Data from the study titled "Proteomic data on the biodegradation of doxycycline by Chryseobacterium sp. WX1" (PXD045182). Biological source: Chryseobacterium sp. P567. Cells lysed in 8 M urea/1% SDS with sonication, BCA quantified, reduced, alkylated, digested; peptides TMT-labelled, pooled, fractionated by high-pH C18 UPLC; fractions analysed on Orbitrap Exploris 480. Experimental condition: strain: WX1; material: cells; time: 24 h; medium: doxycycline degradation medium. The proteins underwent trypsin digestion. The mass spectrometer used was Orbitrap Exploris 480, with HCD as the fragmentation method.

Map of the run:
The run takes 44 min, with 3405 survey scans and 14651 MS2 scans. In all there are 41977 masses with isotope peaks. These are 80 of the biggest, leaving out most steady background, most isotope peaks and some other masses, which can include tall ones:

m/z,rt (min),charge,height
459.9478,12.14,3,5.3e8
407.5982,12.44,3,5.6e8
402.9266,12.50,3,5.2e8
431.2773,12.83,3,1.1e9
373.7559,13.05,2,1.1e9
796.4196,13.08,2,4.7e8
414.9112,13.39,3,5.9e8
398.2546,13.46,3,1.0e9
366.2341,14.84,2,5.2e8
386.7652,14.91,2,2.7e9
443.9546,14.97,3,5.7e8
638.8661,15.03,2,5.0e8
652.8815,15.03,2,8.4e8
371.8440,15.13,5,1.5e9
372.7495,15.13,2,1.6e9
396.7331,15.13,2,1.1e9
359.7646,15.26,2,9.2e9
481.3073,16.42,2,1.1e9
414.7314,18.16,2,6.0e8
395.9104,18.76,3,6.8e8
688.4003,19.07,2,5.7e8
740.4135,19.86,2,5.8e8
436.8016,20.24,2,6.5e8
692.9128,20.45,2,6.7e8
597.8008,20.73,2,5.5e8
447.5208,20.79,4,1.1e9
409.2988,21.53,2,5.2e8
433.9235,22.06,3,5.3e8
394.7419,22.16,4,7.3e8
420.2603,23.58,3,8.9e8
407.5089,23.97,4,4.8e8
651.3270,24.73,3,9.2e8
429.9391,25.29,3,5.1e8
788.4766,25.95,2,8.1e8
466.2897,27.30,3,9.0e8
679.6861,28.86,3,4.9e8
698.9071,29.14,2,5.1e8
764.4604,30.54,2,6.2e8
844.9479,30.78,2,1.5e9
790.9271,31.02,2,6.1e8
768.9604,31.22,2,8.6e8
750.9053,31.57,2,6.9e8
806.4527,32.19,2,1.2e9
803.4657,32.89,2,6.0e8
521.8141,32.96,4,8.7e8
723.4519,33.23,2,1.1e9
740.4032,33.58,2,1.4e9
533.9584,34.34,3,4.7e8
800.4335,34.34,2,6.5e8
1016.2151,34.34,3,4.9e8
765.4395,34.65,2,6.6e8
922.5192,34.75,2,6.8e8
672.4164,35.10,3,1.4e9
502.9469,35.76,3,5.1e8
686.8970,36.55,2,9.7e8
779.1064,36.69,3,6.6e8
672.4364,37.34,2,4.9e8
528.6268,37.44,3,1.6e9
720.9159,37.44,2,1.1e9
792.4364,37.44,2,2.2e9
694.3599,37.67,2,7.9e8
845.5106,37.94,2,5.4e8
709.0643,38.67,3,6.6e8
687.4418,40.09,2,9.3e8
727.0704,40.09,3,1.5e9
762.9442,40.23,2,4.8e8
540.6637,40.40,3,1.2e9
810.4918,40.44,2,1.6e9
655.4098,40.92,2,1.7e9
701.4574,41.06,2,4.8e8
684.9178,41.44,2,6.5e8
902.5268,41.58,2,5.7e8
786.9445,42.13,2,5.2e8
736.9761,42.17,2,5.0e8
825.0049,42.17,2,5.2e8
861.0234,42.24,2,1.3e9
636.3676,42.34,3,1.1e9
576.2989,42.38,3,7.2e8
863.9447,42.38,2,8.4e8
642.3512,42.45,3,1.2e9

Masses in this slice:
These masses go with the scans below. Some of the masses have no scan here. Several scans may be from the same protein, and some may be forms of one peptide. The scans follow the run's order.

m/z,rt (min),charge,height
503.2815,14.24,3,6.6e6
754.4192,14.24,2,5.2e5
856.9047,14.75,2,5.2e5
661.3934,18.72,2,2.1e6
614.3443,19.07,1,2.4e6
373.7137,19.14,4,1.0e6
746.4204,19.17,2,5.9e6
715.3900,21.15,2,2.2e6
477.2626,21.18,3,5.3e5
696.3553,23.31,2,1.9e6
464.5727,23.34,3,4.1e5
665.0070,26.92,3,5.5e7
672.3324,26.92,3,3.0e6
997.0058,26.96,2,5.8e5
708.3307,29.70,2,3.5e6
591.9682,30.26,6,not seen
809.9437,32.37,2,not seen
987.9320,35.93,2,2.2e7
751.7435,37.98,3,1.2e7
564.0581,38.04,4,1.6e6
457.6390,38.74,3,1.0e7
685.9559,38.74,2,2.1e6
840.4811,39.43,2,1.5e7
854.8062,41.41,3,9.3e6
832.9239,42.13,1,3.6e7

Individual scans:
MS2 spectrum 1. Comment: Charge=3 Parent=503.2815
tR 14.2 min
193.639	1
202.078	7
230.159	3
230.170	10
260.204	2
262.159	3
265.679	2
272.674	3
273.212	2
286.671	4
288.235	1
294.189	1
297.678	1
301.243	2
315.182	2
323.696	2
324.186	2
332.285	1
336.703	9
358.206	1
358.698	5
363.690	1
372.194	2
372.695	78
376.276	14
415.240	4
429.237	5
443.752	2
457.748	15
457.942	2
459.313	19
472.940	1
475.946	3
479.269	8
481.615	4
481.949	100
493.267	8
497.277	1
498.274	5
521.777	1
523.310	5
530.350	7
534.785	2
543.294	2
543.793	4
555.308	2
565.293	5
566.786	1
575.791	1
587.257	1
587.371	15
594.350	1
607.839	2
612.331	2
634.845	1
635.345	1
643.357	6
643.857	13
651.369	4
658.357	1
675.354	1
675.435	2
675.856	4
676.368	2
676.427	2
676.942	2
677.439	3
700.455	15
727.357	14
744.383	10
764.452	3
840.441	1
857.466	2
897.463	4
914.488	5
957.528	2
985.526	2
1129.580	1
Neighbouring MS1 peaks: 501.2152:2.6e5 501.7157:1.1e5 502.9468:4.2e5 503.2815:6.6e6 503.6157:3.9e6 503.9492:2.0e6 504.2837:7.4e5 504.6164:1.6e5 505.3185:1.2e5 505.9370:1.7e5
Candidates: {"[TMT6plex]-RGEGDLGAM[Oxidation]K[TMT6plex]": "99%"}
Peak annotations:
376.276	y1
523.310	y2
262.159	y2²⁺
594.350	y3
297.678	y3²⁺
651.369	y4
764.452	y5
193.639	b1²⁺
286.671	b3²⁺
315.182	b4²⁺
744.383	b5
372.695	b5²⁺
857.466	b6
429.237	b6²⁺
914.488	b7
457.748	b7²⁺
985.526	b8
493.267	b8²⁺
566.786	b9²⁺
459.313	y2-CH4SO
230.159	y2-CH4SO²⁺
530.350	y3-CH4SO
265.679	y3-CH4SO²⁺
587.371	y4-CH4SO
700.455	y5-CH4SO
555.308	b3-NH3
612.331	b4-NH3
727.357	b5-NH3
363.690	b5-H2O²⁺
840.441	b6-NH3
897.463	b7-NH3
957.528	a8
481.949	parent-CH4SO³⁺
497.277	parent-H2O³⁺
230.170	tag ion

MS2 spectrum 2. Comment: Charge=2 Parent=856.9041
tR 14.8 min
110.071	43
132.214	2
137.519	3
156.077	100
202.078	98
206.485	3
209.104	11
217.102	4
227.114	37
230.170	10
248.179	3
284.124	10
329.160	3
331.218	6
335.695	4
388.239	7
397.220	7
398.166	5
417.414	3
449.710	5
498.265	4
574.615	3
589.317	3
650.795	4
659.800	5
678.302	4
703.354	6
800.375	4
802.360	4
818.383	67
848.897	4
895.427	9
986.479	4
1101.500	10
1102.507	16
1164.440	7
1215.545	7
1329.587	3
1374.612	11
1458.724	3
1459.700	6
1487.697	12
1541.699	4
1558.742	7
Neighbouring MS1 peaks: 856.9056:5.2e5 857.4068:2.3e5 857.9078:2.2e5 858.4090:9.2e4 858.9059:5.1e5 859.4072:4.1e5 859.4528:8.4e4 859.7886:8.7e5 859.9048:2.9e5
Candidates: {"[TMT6plex]-TGSNNDPADNTGLAH": "99%"}
Peak annotations:
156.077	y1
227.114	y2
397.220	y4
498.265	y5
895.427	y9
331.218	b1
388.239	b2
589.317	b4
703.354	b5
818.383	b6
986.479	b8
1101.500	b9
1215.545	b10
209.104	y2-H2O
800.375	b6-H2O
284.124	internal-DPA
398.166	internal-NDPA
110.071	H immonium
230.170	tag ion

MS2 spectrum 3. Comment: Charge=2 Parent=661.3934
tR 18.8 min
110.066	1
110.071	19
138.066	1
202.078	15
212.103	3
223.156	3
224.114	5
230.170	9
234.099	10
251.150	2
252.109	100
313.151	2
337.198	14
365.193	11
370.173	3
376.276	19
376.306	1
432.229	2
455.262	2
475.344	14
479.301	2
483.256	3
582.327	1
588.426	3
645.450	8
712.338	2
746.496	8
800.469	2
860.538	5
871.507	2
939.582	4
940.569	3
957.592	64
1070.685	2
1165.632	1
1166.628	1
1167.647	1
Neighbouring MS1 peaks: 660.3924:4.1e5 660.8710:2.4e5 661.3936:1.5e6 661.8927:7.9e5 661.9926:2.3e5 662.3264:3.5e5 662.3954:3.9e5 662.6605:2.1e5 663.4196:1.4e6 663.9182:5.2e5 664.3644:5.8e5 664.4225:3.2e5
Candidates: {"GGHIPNTGIVK[TMT6plex]": "99%"}
Peak annotations:
376.276	y1
475.344	y2
588.426	y3
645.450	y4
746.496	y5
860.538	y6
957.592	y7
479.301	y7²⁺
1070.685	y8
252.109	b3
365.193	b4
939.582	y7-H2O
940.569	y7-NH3
234.099	b3-H2O
224.114	a3
337.198	a4
212.103	internal-PN
223.156	internal-HI-CO
251.150	internal-HI
313.151	internal-PNT
370.173	internal-PNTG
483.256	internal-PNTGI
582.327	internal-PNTGIV
110.071	H immonium
230.170	tag ion

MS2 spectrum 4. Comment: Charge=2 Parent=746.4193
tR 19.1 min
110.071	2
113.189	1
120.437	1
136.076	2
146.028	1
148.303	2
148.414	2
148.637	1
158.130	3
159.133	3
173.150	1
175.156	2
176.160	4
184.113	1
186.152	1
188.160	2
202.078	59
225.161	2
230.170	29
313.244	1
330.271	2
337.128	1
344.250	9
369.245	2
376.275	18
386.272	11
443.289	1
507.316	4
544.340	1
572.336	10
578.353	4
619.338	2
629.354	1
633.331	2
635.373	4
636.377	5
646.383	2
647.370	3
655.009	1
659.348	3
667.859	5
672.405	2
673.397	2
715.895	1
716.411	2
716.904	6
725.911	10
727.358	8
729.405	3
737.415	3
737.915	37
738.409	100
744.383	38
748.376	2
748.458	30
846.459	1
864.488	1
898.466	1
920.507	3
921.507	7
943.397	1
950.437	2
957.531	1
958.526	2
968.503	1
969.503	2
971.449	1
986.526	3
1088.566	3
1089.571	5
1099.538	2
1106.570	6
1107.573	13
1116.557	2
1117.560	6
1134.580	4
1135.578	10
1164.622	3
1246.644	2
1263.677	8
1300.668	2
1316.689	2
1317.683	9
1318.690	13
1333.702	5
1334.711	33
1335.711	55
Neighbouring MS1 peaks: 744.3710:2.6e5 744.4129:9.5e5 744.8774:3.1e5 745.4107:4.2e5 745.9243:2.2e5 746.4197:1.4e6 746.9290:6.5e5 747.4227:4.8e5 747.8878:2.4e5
Relative to scan 1, this peptide measures about 16.00 Da lighter. Shared peaks include that scan's b5 and y1. Moved by the same mass: scan 1's y2 to 507.316, y3 to 578.353, y4 to 635.373, y5 to 748.458.
Candidates: {"[TMT6plex]-RGEGDLGAMK[TMT6plex]": "99%"}
Peak annotations:
376.275	y1
507.316	y2
578.353	y3
635.373	y4
748.458	y5
920.507	y7
1106.570	y9
386.272	b1
443.289	b2
572.336	b3
629.354	b4
744.383	b5
1116.557	b9
846.459	y6-NH3
1088.566	y9-H2O
727.358	b5-NH3
968.503	b8-NH3
1099.538	b9-NH3
544.340	a3
737.415	parent-H2O²⁺
230.170	tag ion
969.503	b8-NH3 M+1

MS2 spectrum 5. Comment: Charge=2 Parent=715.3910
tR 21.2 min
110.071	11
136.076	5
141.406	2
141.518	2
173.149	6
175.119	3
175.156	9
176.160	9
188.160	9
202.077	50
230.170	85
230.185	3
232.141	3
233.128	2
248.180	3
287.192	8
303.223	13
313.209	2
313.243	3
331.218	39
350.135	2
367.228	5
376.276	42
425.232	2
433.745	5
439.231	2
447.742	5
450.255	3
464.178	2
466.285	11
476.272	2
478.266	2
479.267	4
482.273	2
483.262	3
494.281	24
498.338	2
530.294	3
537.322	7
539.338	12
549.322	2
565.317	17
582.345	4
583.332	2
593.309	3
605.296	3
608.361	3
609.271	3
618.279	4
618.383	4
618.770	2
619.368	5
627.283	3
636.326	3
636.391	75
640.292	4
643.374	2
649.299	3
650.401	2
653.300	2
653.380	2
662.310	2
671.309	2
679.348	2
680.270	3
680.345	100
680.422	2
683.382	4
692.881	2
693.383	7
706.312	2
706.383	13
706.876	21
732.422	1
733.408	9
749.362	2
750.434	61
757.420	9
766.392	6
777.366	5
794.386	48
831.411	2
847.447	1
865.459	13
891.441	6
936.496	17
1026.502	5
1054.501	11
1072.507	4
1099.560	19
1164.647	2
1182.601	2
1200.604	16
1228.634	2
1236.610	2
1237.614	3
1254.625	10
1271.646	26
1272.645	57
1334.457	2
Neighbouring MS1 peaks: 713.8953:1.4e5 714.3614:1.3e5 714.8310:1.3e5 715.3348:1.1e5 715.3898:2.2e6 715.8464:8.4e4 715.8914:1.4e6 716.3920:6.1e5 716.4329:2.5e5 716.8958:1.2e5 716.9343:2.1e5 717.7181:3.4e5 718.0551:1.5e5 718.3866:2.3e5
Candidates: {"[TMT6plex]-TYADNPYK[TMT6plex]": "99%"}
Peak annotations:
376.276	y1
539.338	y2
636.391	y3
750.434	y4
865.459	y5
936.496	y6
1099.560	y7
331.218	b1
494.281	b2
565.317	b3
680.345	b4
794.386	b5
891.441	b6
1054.501	b7
618.383	y3-H2O
619.368	y3-NH3
732.422	y4-H2O
733.408	y4-NH3
847.447	y5-H2O
476.272	b2-H2O
777.366	b5-NH3
303.223	a1
466.285	a2
537.322	a3
766.392	a5
1026.502	a7
706.383	parent-H2O²⁺
706.876	parent-NH3²⁺
350.135	internal-YAD
464.178	internal-YADN
136.076	Y immonium
230.170	tag ion

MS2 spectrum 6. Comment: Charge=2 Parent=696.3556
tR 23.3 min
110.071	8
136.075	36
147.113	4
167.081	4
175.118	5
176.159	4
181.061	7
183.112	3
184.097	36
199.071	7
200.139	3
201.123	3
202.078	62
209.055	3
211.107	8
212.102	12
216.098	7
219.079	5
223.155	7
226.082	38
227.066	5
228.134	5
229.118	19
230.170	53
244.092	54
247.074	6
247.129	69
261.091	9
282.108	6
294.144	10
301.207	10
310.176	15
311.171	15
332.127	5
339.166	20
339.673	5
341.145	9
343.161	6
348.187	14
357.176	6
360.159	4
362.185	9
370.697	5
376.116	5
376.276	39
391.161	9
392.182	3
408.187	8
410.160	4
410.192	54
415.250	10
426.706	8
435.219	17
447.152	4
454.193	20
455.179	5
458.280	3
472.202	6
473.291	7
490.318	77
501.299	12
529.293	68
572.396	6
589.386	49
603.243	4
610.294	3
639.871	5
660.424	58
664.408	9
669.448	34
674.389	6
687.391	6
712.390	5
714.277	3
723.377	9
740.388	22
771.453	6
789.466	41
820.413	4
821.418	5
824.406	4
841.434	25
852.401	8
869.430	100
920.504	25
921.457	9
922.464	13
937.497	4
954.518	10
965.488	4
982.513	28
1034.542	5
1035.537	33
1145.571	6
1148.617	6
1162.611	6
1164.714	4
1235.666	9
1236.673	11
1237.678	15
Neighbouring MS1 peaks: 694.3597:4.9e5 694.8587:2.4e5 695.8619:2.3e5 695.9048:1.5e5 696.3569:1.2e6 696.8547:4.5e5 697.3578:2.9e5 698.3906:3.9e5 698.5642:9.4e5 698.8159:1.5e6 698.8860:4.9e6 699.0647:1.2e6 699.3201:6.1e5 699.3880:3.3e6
Candidates: {"ENLDMEAVNK[TMT6plex]": "99%"}
Peak annotations:
376.276	y1
490.318	y2
589.386	y3
660.424	y4
789.466	y5
920.504	y6
1035.537	y7
1148.617	y8
244.092	b2
357.176	b3
472.202	b4
603.243	b5
473.291	y2-NH3
771.453	y5-H2O
226.082	b2-H2O
227.066	b2-NH3
339.166	b3-H2O
454.193	b4-H2O
455.179	b4-NH3
714.277	b6-H2O
216.098	a2
332.127	internal-MEA
343.161	internal-NLD
360.159	internal-LDM
376.116	internal-DME
447.152	internal-DMEA
230.170	tag ion

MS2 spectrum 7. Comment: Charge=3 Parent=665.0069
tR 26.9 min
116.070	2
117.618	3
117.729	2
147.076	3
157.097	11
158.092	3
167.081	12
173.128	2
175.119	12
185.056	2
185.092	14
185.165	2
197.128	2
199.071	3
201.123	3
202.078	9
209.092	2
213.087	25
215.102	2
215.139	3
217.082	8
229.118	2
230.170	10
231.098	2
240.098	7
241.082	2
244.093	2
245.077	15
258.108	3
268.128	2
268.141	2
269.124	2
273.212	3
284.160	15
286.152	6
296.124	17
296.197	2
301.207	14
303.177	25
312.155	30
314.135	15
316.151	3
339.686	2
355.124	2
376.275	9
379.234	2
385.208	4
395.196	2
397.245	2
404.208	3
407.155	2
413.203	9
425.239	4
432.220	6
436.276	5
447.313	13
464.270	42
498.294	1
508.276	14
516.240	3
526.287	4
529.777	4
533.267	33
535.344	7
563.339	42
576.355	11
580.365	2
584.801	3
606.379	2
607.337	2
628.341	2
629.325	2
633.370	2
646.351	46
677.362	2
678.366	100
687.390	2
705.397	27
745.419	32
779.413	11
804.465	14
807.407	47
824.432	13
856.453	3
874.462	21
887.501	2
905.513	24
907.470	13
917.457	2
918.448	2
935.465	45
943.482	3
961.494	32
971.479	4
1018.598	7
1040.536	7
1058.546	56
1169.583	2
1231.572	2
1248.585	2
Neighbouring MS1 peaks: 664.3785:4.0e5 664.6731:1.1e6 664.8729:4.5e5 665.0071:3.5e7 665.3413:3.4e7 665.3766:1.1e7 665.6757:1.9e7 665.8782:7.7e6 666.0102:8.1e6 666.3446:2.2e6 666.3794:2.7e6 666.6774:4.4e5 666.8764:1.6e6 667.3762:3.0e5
Candidates: {"[TMT6plex]-AYVDEQPSEVITEQR": "99%"}
Peak annotations:
175.119	y1
303.177	y2
432.220	y3
533.267	y4
646.351	y5
745.419	y6
874.462	y7
961.494	y8
1058.546	y9
529.777	y9²⁺
301.207	b1
464.270	b2
563.339	b3
678.366	b4
807.407	b5
935.465	b6
1248.585	b9
158.092	y1-NH3
286.152	y2-NH3
516.240	y4-NH3
628.341	y5-H2O
629.325	y5-NH3
856.453	y7-H2O
943.482	y8-H2O
1040.536	y9-H2O
1169.583	y10-NH3
584.801	y10-H2O²⁺
917.457	b6-H2O
918.448	b6-NH3
1231.572	b9-NH3
273.212	a1
436.276	a2
535.344	a3
779.413	a5
907.470	a6
157.097	internal-PS-CO
167.081	internal-PS-H2O
185.092	internal-PS
197.128	internal-IT-H2O
199.071	internal-SE-H2O
201.123	internal-EV-CO
213.087	internal-TE-H2O
215.102	internal-VD
215.139	internal-IT
217.082	internal-SE
229.118	internal-EV
231.098	internal-TE
240.098	internal-EQ-H2O
245.077	internal-DE
258.108	internal-EQ
296.124	internal-PSE-H2O
314.135	internal-PSE
316.151	internal-SEV
413.203	internal-PSEV
526.287	internal-PSEVI
230.170	tag ion

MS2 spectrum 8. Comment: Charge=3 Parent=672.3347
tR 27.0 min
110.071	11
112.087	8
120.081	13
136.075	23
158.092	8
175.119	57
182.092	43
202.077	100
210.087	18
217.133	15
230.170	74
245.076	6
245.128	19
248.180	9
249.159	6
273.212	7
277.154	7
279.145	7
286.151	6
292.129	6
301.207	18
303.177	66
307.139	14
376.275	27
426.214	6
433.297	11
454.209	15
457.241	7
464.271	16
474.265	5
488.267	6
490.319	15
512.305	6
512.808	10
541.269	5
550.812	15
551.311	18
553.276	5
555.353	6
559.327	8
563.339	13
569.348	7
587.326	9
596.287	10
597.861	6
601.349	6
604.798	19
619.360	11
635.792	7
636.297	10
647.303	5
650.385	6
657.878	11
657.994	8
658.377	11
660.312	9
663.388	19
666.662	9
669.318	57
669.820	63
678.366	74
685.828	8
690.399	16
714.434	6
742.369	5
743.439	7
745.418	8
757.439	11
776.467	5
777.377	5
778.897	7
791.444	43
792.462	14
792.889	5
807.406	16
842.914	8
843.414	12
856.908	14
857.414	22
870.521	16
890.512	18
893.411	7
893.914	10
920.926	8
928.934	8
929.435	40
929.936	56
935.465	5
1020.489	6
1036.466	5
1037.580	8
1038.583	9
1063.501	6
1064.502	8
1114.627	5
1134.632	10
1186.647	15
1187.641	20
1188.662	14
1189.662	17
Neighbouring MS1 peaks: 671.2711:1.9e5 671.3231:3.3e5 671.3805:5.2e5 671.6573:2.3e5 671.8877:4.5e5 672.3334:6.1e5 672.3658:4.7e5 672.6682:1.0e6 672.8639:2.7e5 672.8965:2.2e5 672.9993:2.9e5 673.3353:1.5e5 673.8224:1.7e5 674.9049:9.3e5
Compared with scan 7, this peptide measures about 21.98 Da heavier. The peaks in common include scan 7's b2, b3, b4, b5, b6, y1, y2 and y6.
Candidates: {"[TMT6plex]-AYVDEQPSEVITEQR, carrying a sodium ion in place of a proton (+21.982 Da) at an undetermined site": "90%"}
Peak annotations:
175.119	y1
303.177	y2
745.418	y6
604.798	y10²⁺
669.318	y11²⁺
301.207	b1
464.271	b2
563.339	b3
678.366	b4
807.406	b5
935.465	b6
158.092	y1-NH3
286.151	y2-NH3
1063.501	y9-NH3
596.287	y10-NH3²⁺
660.312	y11-H2O²⁺
273.212	a1
666.662	parent-NH3³⁺
112.087	R-NH3 immonium
136.075	Y immonium
230.170	tag ion
669.820	y11²⁺ M+1
1064.502	y9-NH3 M+1

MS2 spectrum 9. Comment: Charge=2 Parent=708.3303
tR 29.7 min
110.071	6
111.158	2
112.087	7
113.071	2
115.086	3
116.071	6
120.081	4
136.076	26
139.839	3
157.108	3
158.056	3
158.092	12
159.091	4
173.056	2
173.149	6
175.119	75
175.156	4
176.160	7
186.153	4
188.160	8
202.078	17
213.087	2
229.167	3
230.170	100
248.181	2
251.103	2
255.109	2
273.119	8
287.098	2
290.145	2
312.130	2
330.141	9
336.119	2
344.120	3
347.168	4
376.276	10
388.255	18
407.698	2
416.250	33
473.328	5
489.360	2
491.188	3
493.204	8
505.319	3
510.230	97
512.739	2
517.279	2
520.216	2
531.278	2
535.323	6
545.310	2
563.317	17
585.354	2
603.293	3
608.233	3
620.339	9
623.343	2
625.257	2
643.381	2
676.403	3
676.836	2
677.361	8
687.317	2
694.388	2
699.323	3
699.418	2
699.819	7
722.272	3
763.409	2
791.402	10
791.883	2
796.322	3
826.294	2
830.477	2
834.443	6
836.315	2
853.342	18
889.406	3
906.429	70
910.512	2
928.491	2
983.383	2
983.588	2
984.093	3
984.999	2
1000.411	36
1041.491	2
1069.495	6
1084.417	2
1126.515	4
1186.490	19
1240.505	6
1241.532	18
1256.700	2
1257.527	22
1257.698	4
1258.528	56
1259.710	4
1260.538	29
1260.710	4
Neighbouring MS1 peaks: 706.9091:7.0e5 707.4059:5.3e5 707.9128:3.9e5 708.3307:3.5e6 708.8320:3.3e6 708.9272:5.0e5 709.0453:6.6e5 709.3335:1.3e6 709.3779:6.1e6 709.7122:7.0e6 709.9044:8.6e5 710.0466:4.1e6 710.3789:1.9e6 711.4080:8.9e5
Candidates: {"[TMT6plex]-WFGGNDYGDR": "99%"}
Peak annotations:
175.119	y1
290.145	y2
347.168	y3
510.230	y4
625.257	y5
796.322	y7
853.342	y8
1000.411	y9
416.250	b1
563.317	b2
620.339	b3
677.361	b4
791.402	b5
906.429	b6
1069.495	b7
1126.515	b8
1241.532	b9
157.108	y1-H2O
158.092	y1-NH3
273.119	y2-NH3
330.141	y3-NH3
493.204	y4-NH3
608.233	y5-NH3
722.272	y6-NH3
836.315	y8-NH3
983.383	y9-NH3
545.310	b2-H2O
889.406	b6-NH3
388.255	a1
535.323	a2
763.409	a5
699.323	parent-H2O²⁺
699.819	parent-NH3²⁺
173.056	internal-GD
287.098	internal-GND
336.119	internal-DYG
344.120	internal-GGND
112.087	R-NH3 immonium
120.081	F immonium
136.076	Y immonium
159.091	W immonium
230.170	tag ion

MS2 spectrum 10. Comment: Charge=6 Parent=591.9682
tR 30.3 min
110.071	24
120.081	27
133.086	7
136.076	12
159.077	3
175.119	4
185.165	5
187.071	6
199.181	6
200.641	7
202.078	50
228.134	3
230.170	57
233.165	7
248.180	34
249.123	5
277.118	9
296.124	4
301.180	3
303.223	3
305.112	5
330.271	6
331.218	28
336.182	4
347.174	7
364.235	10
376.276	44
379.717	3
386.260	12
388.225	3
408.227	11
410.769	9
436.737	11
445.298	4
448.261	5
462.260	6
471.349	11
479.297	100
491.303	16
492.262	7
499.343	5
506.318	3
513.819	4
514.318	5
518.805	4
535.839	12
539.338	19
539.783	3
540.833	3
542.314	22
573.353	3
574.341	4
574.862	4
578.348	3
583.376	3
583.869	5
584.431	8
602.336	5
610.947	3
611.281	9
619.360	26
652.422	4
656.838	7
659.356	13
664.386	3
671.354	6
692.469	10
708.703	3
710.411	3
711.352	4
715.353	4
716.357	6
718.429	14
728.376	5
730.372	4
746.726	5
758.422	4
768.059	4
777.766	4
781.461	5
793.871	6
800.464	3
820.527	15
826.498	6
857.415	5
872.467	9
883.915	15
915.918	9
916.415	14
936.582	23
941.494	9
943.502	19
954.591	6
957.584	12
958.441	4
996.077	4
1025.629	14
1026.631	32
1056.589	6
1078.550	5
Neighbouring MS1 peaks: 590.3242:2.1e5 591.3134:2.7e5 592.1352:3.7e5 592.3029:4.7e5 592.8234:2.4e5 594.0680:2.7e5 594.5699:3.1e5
Candidates: {"[TMT6plex]-TPNEGEEFLLK[TMT6plex]PM[Oxidation]NC[Carbamidomethyl]PHHC[Carbamidomethyl]EIYK[TMT6plex]": "99%"}
Peak annotations:
376.276	y1
539.338	y2
652.422	y3
781.461	y4
941.494	y5
1078.550	y6
539.783	y6²⁺
656.838	y8²⁺
793.871	y10²⁺
915.918	y12²⁺
610.947	y12³⁺
331.218	b1
542.314	b3
671.354	b4
728.376	b5
857.415	b6
883.915	y12-CH4SO²⁺
711.352	b5-NH3
303.223	a1
514.318	a3
584.431	internal-LLK[TMT6plex]
110.071	H immonium
120.081	F immonium
136.076	Y immonium
230.170	tag ion
916.415	y12²⁺ M+1
Probable second peptide in the scan: [TMT6plex]-TDVNVGGALVQDK[TMT6plex] (3+, m/z 592.01): y2 491.303, y3 619.360, b4 659.356, y4 718.429, b5 758.422, b7 872.467, b8 943.502, b9 1056.589

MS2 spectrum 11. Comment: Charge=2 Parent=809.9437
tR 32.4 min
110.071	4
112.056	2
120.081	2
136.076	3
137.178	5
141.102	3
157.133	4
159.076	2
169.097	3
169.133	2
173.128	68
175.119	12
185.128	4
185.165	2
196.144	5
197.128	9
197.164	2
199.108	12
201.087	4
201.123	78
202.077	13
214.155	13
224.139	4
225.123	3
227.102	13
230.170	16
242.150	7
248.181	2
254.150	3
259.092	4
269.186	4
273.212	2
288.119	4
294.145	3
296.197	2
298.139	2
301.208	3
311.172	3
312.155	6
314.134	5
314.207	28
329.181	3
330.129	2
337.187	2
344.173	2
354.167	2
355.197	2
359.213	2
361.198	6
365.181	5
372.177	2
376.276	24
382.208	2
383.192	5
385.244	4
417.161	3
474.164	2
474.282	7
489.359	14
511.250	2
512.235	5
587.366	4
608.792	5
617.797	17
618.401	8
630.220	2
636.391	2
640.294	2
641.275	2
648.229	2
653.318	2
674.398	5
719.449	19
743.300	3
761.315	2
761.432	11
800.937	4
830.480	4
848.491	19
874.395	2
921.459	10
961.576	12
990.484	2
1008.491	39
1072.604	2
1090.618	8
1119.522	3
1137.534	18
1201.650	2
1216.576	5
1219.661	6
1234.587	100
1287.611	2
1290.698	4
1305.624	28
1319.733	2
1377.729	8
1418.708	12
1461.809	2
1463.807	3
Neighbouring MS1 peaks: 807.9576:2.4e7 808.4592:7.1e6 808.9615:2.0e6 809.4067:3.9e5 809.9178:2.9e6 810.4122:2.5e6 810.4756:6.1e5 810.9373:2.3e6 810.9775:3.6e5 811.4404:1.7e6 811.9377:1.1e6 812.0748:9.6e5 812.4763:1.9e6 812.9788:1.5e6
Candidates: {"QLSAEELETEIK[TMT6plex]": "99%"}
Peak annotations:
376.276	y1
489.359	y2
618.401	y3
719.449	y4
848.491	y5
961.576	y6
1090.618	y7
1219.661	y8
1290.698	y9
1377.729	y10
242.150	b2
329.181	b3
830.480	y5-H2O
1072.604	y7-H2O
1201.650	y8-H2O
224.139	b2-H2O
225.123	b2-NH3
311.172	b3-H2O
312.155	b3-NH3
382.208	b4-H2O
383.192	b4-NH3
511.250	b5-H2O
512.235	b5-NH3
640.294	b6-H2O
641.275	b6-NH3
214.155	a2
800.937	parent-H2O²⁺
288.119	internal-SAE
330.129	internal-AEE
354.167	internal-EEL-H2O
372.177	internal-EEL
417.161	internal-SAEE
230.170	tag ion

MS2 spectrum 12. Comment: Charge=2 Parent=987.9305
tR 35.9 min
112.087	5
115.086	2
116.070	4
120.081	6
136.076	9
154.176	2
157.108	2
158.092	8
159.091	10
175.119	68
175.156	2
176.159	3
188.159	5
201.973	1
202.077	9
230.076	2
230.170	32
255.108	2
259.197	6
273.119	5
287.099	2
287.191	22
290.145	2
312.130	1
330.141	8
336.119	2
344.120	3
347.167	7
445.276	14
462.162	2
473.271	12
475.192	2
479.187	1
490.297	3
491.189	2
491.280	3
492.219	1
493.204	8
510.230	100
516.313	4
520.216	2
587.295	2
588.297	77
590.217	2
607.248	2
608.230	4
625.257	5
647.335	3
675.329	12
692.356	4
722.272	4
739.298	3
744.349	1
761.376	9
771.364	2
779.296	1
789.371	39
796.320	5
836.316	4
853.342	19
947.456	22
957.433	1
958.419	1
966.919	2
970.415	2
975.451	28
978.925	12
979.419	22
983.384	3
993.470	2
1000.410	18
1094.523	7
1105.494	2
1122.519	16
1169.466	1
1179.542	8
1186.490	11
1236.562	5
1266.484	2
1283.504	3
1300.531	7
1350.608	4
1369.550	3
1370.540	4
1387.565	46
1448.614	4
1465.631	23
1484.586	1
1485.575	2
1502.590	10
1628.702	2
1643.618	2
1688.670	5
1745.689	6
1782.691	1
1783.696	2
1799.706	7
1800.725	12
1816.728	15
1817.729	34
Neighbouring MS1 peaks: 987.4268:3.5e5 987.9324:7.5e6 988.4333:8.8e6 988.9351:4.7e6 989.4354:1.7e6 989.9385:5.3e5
Compared with scan 9, the neutral mass is about 559.20 Da heavier. The peaks in common include scan 9's y1, y2, y3, y4, y5, y7, y8 and y9. Moved by the same mass: that scan's b1 to 975.451 (b6 here), b2 to 1122.519 (b7 here), b3 to 1179.542 (b8 here), b4 to 1236.562 (b9 here), b5 to 1350.608 (b10 here).
Candidates: {"[TMT6plex]-GWDSNWFGGNDYGDR": "99%"}
Peak annotations:
175.119	y1
290.145	y2
347.167	y3
510.230	y4
625.257	y5
739.298	y6
796.320	y7
853.342	y8
1000.410	y9
1186.490	y10
1300.531	y11
1387.565	y12
1502.590	y13
1688.670	y14
287.191	b1
473.271	b2
588.297	b3
675.329	b4
789.371	b5
975.451	b6
1122.519	b7
1179.542	b8
1236.562	b9
1350.608	b10
1465.631	b11
1628.702	b12
157.108	y1-H2O
158.092	y1-NH3
273.119	y2-NH3
330.141	y3-NH3
492.219	y4-H2O
493.204	y4-NH3
607.248	y5-H2O
608.230	y5-NH3
722.272	y6-NH3
779.296	y7-NH3
836.316	y8-NH3
983.384	y9-NH3
1169.466	y10-NH3
1283.504	y11-NH3
1369.550	y12-H2O
1370.540	y12-NH3
1484.586	y13-H2O
1485.575	y13-NH3
771.364	b5-H2O
957.433	b6-H2O
958.419	b6-NH3
1105.494	b7-NH3
1448.614	b11-NH3
259.197	a1
445.276	a2
647.335	a4
761.376	a5
947.456	a6
1094.523	a7
978.925	parent-H2O²⁺
979.419	parent-NH3²⁺
230.076	internal-ND
287.099	internal-GND
336.119	internal-DYG
344.120	internal-GGND
112.087	R-NH3 immonium
120.081	F immonium
136.076	Y immonium
159.091	W immonium
230.170	tag ion

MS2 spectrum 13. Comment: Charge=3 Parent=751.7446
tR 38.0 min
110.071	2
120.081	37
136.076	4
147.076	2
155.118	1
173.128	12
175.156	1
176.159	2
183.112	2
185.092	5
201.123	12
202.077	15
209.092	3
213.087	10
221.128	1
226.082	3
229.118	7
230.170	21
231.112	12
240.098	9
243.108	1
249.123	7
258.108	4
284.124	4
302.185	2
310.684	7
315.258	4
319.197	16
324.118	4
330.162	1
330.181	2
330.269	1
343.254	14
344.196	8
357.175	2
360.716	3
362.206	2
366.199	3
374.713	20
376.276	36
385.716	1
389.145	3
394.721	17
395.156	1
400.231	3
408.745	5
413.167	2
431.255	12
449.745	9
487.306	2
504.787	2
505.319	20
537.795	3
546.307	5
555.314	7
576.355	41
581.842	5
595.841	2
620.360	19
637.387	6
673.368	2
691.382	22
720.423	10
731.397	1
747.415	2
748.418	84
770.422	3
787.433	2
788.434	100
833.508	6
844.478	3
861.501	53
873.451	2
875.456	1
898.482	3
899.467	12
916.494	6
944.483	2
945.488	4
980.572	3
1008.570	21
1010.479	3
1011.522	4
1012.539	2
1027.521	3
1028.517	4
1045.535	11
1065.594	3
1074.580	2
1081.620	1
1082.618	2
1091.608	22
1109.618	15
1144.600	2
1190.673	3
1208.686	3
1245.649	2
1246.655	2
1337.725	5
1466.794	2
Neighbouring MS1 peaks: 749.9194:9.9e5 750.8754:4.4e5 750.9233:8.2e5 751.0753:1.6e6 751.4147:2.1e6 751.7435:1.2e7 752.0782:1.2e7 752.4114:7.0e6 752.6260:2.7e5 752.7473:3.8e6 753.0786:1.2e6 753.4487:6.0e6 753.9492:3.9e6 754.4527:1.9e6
Candidates: {"[TMT6plex]-IYNQLFTVEQPDAEK[TMT6plex]": "99%"}
Peak annotations:
376.276	y1
505.319	y2
576.355	y3
691.382	y4
788.434	y5
394.721	y5²⁺
916.494	y6
1045.535	y7
1144.600	y8
1245.649	y9
343.254	b1
620.360	b3
748.418	b4
861.501	b5
1008.570	b6
1109.618	b7
1208.686	b8
1337.725	b9
487.306	y2-H2O
673.368	y4-H2O
770.422	y5-H2O
385.716	y5-H2O²⁺
898.482	y6-H2O
899.467	y6-NH3
449.745	y6-H2O²⁺
1027.521	y7-H2O
1028.517	y7-NH3
731.397	b4-NH3
844.478	b5-NH3
1091.608	b7-H2O
1190.673	b8-H2O
315.258	a1
720.423	a4
833.508	a5
980.572	a6
1081.620	a7
173.128	internal-TV-CO
183.112	internal-TV-H2O
185.092	internal-PD-CO
201.123	internal-TV
213.087	internal-PD
221.128	internal-FT-CO
229.118	internal-VE
231.112	internal-FT-H2O
240.098	internal-EQ-H2O
243.108	internal-NQ
249.123	internal-FT
258.108	internal-EQ
284.124	internal-PDA
344.196	internal-LFT-H2O
357.175	internal-VEQ
362.206	internal-LFT
413.167	internal-PDAE
120.081	F immonium
136.076	Y immonium
230.170	tag ion
1246.655	y9 M+1

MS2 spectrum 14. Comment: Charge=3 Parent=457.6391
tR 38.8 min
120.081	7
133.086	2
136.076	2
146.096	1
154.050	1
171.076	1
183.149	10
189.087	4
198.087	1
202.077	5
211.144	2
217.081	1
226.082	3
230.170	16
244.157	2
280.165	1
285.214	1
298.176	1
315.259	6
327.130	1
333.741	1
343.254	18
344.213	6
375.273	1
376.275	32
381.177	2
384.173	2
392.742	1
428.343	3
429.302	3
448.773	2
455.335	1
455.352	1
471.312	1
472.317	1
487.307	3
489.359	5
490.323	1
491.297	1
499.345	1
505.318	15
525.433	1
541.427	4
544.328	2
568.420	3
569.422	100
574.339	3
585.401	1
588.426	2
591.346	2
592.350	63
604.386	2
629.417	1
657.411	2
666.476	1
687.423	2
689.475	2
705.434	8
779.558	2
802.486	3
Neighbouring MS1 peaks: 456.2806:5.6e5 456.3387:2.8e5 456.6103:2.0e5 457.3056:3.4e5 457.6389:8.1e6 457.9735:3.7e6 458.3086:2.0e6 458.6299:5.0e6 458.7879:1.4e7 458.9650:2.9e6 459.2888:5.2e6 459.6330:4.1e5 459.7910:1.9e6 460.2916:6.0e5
Candidates: {"[TMT6plex]-IILPISEK[TMT6plex]": "98%"}
Peak annotations:
376.275	y1
505.318	y2
592.350	y3
705.434	y4
802.486	y5
343.254	b1
569.422	b3
666.476	b4
779.558	b5
487.307	y2-H2O
244.157	y2-H2O²⁺
574.339	y3-H2O
687.423	y4-H2O
344.213	y4-H2O²⁺
392.742	y5-H2O²⁺
315.259	a1
428.343	a2
541.427	a3
183.149	internal-LP-CO
189.087	internal-SE-CO
211.144	internal-LP
217.081	internal-SE
280.165	internal-PIS-H2O
298.176	internal-PIS
230.170	tag ion

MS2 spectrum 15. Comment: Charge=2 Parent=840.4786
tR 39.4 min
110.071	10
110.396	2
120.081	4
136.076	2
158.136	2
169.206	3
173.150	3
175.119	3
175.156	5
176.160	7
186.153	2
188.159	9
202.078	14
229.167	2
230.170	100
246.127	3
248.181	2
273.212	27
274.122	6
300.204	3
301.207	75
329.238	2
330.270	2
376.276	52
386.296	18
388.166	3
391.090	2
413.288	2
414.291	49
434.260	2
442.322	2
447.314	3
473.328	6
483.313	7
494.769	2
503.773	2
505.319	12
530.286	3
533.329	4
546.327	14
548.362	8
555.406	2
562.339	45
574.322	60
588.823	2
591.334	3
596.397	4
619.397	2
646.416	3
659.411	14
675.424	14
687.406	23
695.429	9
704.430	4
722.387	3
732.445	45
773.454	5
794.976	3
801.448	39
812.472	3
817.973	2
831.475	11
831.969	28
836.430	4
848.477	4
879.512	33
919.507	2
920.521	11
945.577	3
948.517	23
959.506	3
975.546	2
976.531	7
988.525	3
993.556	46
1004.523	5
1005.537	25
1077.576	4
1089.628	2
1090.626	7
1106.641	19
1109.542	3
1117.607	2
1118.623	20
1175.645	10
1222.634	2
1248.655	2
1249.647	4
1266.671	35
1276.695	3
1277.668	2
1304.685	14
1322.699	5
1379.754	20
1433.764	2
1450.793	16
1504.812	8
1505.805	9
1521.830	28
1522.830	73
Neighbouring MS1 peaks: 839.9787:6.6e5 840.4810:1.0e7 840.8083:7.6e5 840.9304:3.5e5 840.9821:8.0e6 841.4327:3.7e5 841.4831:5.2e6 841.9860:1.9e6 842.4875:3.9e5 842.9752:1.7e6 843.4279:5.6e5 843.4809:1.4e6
Candidates: {"[TMT6plex]-AIC[Carbamidomethyl]INFGLGEK[TMT6plex]": "99%"}
Peak annotations:
376.276	y1
505.319	y2
562.339	y3
675.424	y4
732.445	y5
879.512	y6
993.556	y7
1106.641	y8
1266.671	y9
1379.754	y10
301.207	b1
414.291	b2
574.322	b3
687.406	b4
801.448	b5
948.517	b6
1005.537	b7
1118.623	b8
1175.645	b9
1304.685	b10
975.546	y7-H2O
976.531	y7-NH3
1248.655	y9-H2O
1249.647	y9-NH3
273.212	a1
386.296	a2
546.327	a3
659.411	a4
773.454	a5
920.521	a6
1090.626	a8
1276.695	a10
831.475	parent-H2O²⁺
831.969	parent-NH3²⁺
246.127	internal-IC[Carbamidomethyl]-CO
274.122	internal-IC[Carbamidomethyl]
388.166	internal-C[Carbamidomethyl]IN
120.081	F immonium
230.170	tag ion

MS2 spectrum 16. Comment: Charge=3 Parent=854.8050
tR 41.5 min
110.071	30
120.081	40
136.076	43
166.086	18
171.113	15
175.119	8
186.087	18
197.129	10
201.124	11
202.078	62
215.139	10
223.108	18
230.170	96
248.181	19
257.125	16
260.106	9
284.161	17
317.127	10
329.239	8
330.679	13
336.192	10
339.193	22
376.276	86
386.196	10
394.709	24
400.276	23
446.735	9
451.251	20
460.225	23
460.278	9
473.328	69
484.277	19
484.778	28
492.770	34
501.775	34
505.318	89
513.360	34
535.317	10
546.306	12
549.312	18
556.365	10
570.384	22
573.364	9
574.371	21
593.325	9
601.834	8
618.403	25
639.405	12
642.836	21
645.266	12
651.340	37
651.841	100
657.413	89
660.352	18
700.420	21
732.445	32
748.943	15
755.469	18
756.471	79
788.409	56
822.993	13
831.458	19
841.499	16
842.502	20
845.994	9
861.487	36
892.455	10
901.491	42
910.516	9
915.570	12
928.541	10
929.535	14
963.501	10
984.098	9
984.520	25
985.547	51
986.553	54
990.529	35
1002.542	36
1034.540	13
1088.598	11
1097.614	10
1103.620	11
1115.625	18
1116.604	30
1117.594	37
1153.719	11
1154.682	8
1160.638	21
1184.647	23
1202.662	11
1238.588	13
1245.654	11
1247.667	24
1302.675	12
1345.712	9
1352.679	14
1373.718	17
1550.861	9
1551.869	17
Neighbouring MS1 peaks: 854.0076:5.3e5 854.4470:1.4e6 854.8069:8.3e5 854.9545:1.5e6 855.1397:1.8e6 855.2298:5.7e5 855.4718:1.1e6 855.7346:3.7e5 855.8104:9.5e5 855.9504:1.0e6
Candidates: {"[TMT6plex]-TTNNQLTISLSGLEENIEK[TMT6plex]": "99%"}
Peak annotations:
376.276	y1
505.318	y2
618.403	y3
732.445	y4
861.487	y5
990.529	y6
1103.620	y7
1160.638	y8
1247.667	y9
831.458	y13²⁺
1116.604	y18²⁺
546.306	b3
660.352	b4
788.409	b5
901.491	b6
1002.542	b7
1115.625	b8
1202.662	b9
1097.614	b8-H2O
1184.647	b9-H2O
230.170	tag ion

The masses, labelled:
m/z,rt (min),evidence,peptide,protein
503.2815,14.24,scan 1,[TMT6plex]-RGEGDLGAM[Oxidation]K[TMT6plex],thrS
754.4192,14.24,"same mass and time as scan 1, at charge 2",[TMT6plex]-RGEGDLGAM[Oxidation]K[TMT6plex],thrS
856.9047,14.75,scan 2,[TMT6plex]-TGSNNDPADNTGLAH,Insulinase family protein (A0A411DN86)
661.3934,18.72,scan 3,GGHIPNTGIVK[TMT6plex],thrS
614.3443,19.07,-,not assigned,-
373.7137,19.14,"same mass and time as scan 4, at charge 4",[TMT6plex]-RGEGDLGAMK[TMT6plex],thrS
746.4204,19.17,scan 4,[TMT6plex]-RGEGDLGAMK[TMT6plex],thrS
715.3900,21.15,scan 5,[TMT6plex]-TYADNPYK[TMT6plex],thrS
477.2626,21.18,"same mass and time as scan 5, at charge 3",[TMT6plex]-TYADNPYK[TMT6plex],thrS
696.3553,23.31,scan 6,ENLDMEAVNK[TMT6plex],Insulinase family protein (A0A411DN86)
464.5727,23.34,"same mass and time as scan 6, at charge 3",ENLDMEAVNK[TMT6plex],Insulinase family protein (A0A411DN86)
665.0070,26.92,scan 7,[TMT6plex]-AYVDEQPSEVITEQR,Glutamine--tRNA ligase (A0A411DJ36)
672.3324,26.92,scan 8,"[TMT6plex]-AYVDEQPSEVITEQR, carrying a sodium ion in place of a proton (+21.982 Da) at an undetermined site",Glutamine--tRNA ligase (A0A411DJ36)
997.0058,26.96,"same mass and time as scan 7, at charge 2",[TMT6plex]-AYVDEQPSEVITEQR,Glutamine--tRNA ligase (A0A411DJ36)
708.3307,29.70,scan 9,[TMT6plex]-WFGGNDYGDR,rpsC
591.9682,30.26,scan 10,[TMT6plex]-TPNEGEEFLLK[TMT6plex]PM[Oxidation]NC[Carbamidomethyl]PHHC[Carbamidomethyl]EIYK[TMT6plex],thrS
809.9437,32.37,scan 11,QLSAEELETEIK[TMT6plex],GatB/YqeY domain-containing protein (A0A411DSA0)
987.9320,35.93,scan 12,[TMT6plex]-GWDSNWFGGNDYGDR,rpsC
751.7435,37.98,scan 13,[TMT6plex]-IYNQLFTVEQPDAEK[TMT6plex],Glutamine--tRNA ligase (A0A411DJ36)
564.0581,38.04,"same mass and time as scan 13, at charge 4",[TMT6plex]-IYNQLFTVEQPDAEK[TMT6plex],Glutamine--tRNA ligase (A0A411DJ36)
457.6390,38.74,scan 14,[TMT6plex]-IILPISEK[TMT6plex],thrS
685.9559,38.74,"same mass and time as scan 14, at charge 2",[TMT6plex]-IILPISEK[TMT6plex],thrS
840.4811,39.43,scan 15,[TMT6plex]-AIC[Carbamidomethyl]INFGLGEK[TMT6plex],Glutamine--tRNA ligase (A0A411DJ36)
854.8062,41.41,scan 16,[TMT6plex]-TTNNQLTISLSGLEENIEK[TMT6plex],Insulinase family protein (A0A411DN86)
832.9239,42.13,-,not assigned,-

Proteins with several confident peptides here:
- Scans 1, 3, 4, 5, 10 and 14: 5 peptides of Threonine--tRNA ligase (thrS, A0A411DN11, Chryseobacterium indologenes). These scans cover residues 148-155, 181-191, 321-343, 548-555 and 616-625 of its 639 residues.
- Scans 2, 6 and 16: 3 peptides of Insulinase family protein (EU348_11810, A0A411DN86, Chryseobacterium indologenes). These scans cover residues 59-73, 605-623 and 931-940 of its 955 residues.
- Scans 7, 8, 13 and 15: 3 peptides of Glutamine--tRNA ligase (EU348_03950, A0A411DJ36, Chryseobacterium indologenes). These scans cover residues 47-57, 119-133 and 476-490 of its 557 residues.
- Scans 9 and 12: 2 peptides of Small ribosomal subunit protein uS3 (rpsC, A0A1Z3W7F5, Chryseobacterium indologenes). These scans cover residues 17-31 of its 249 residues.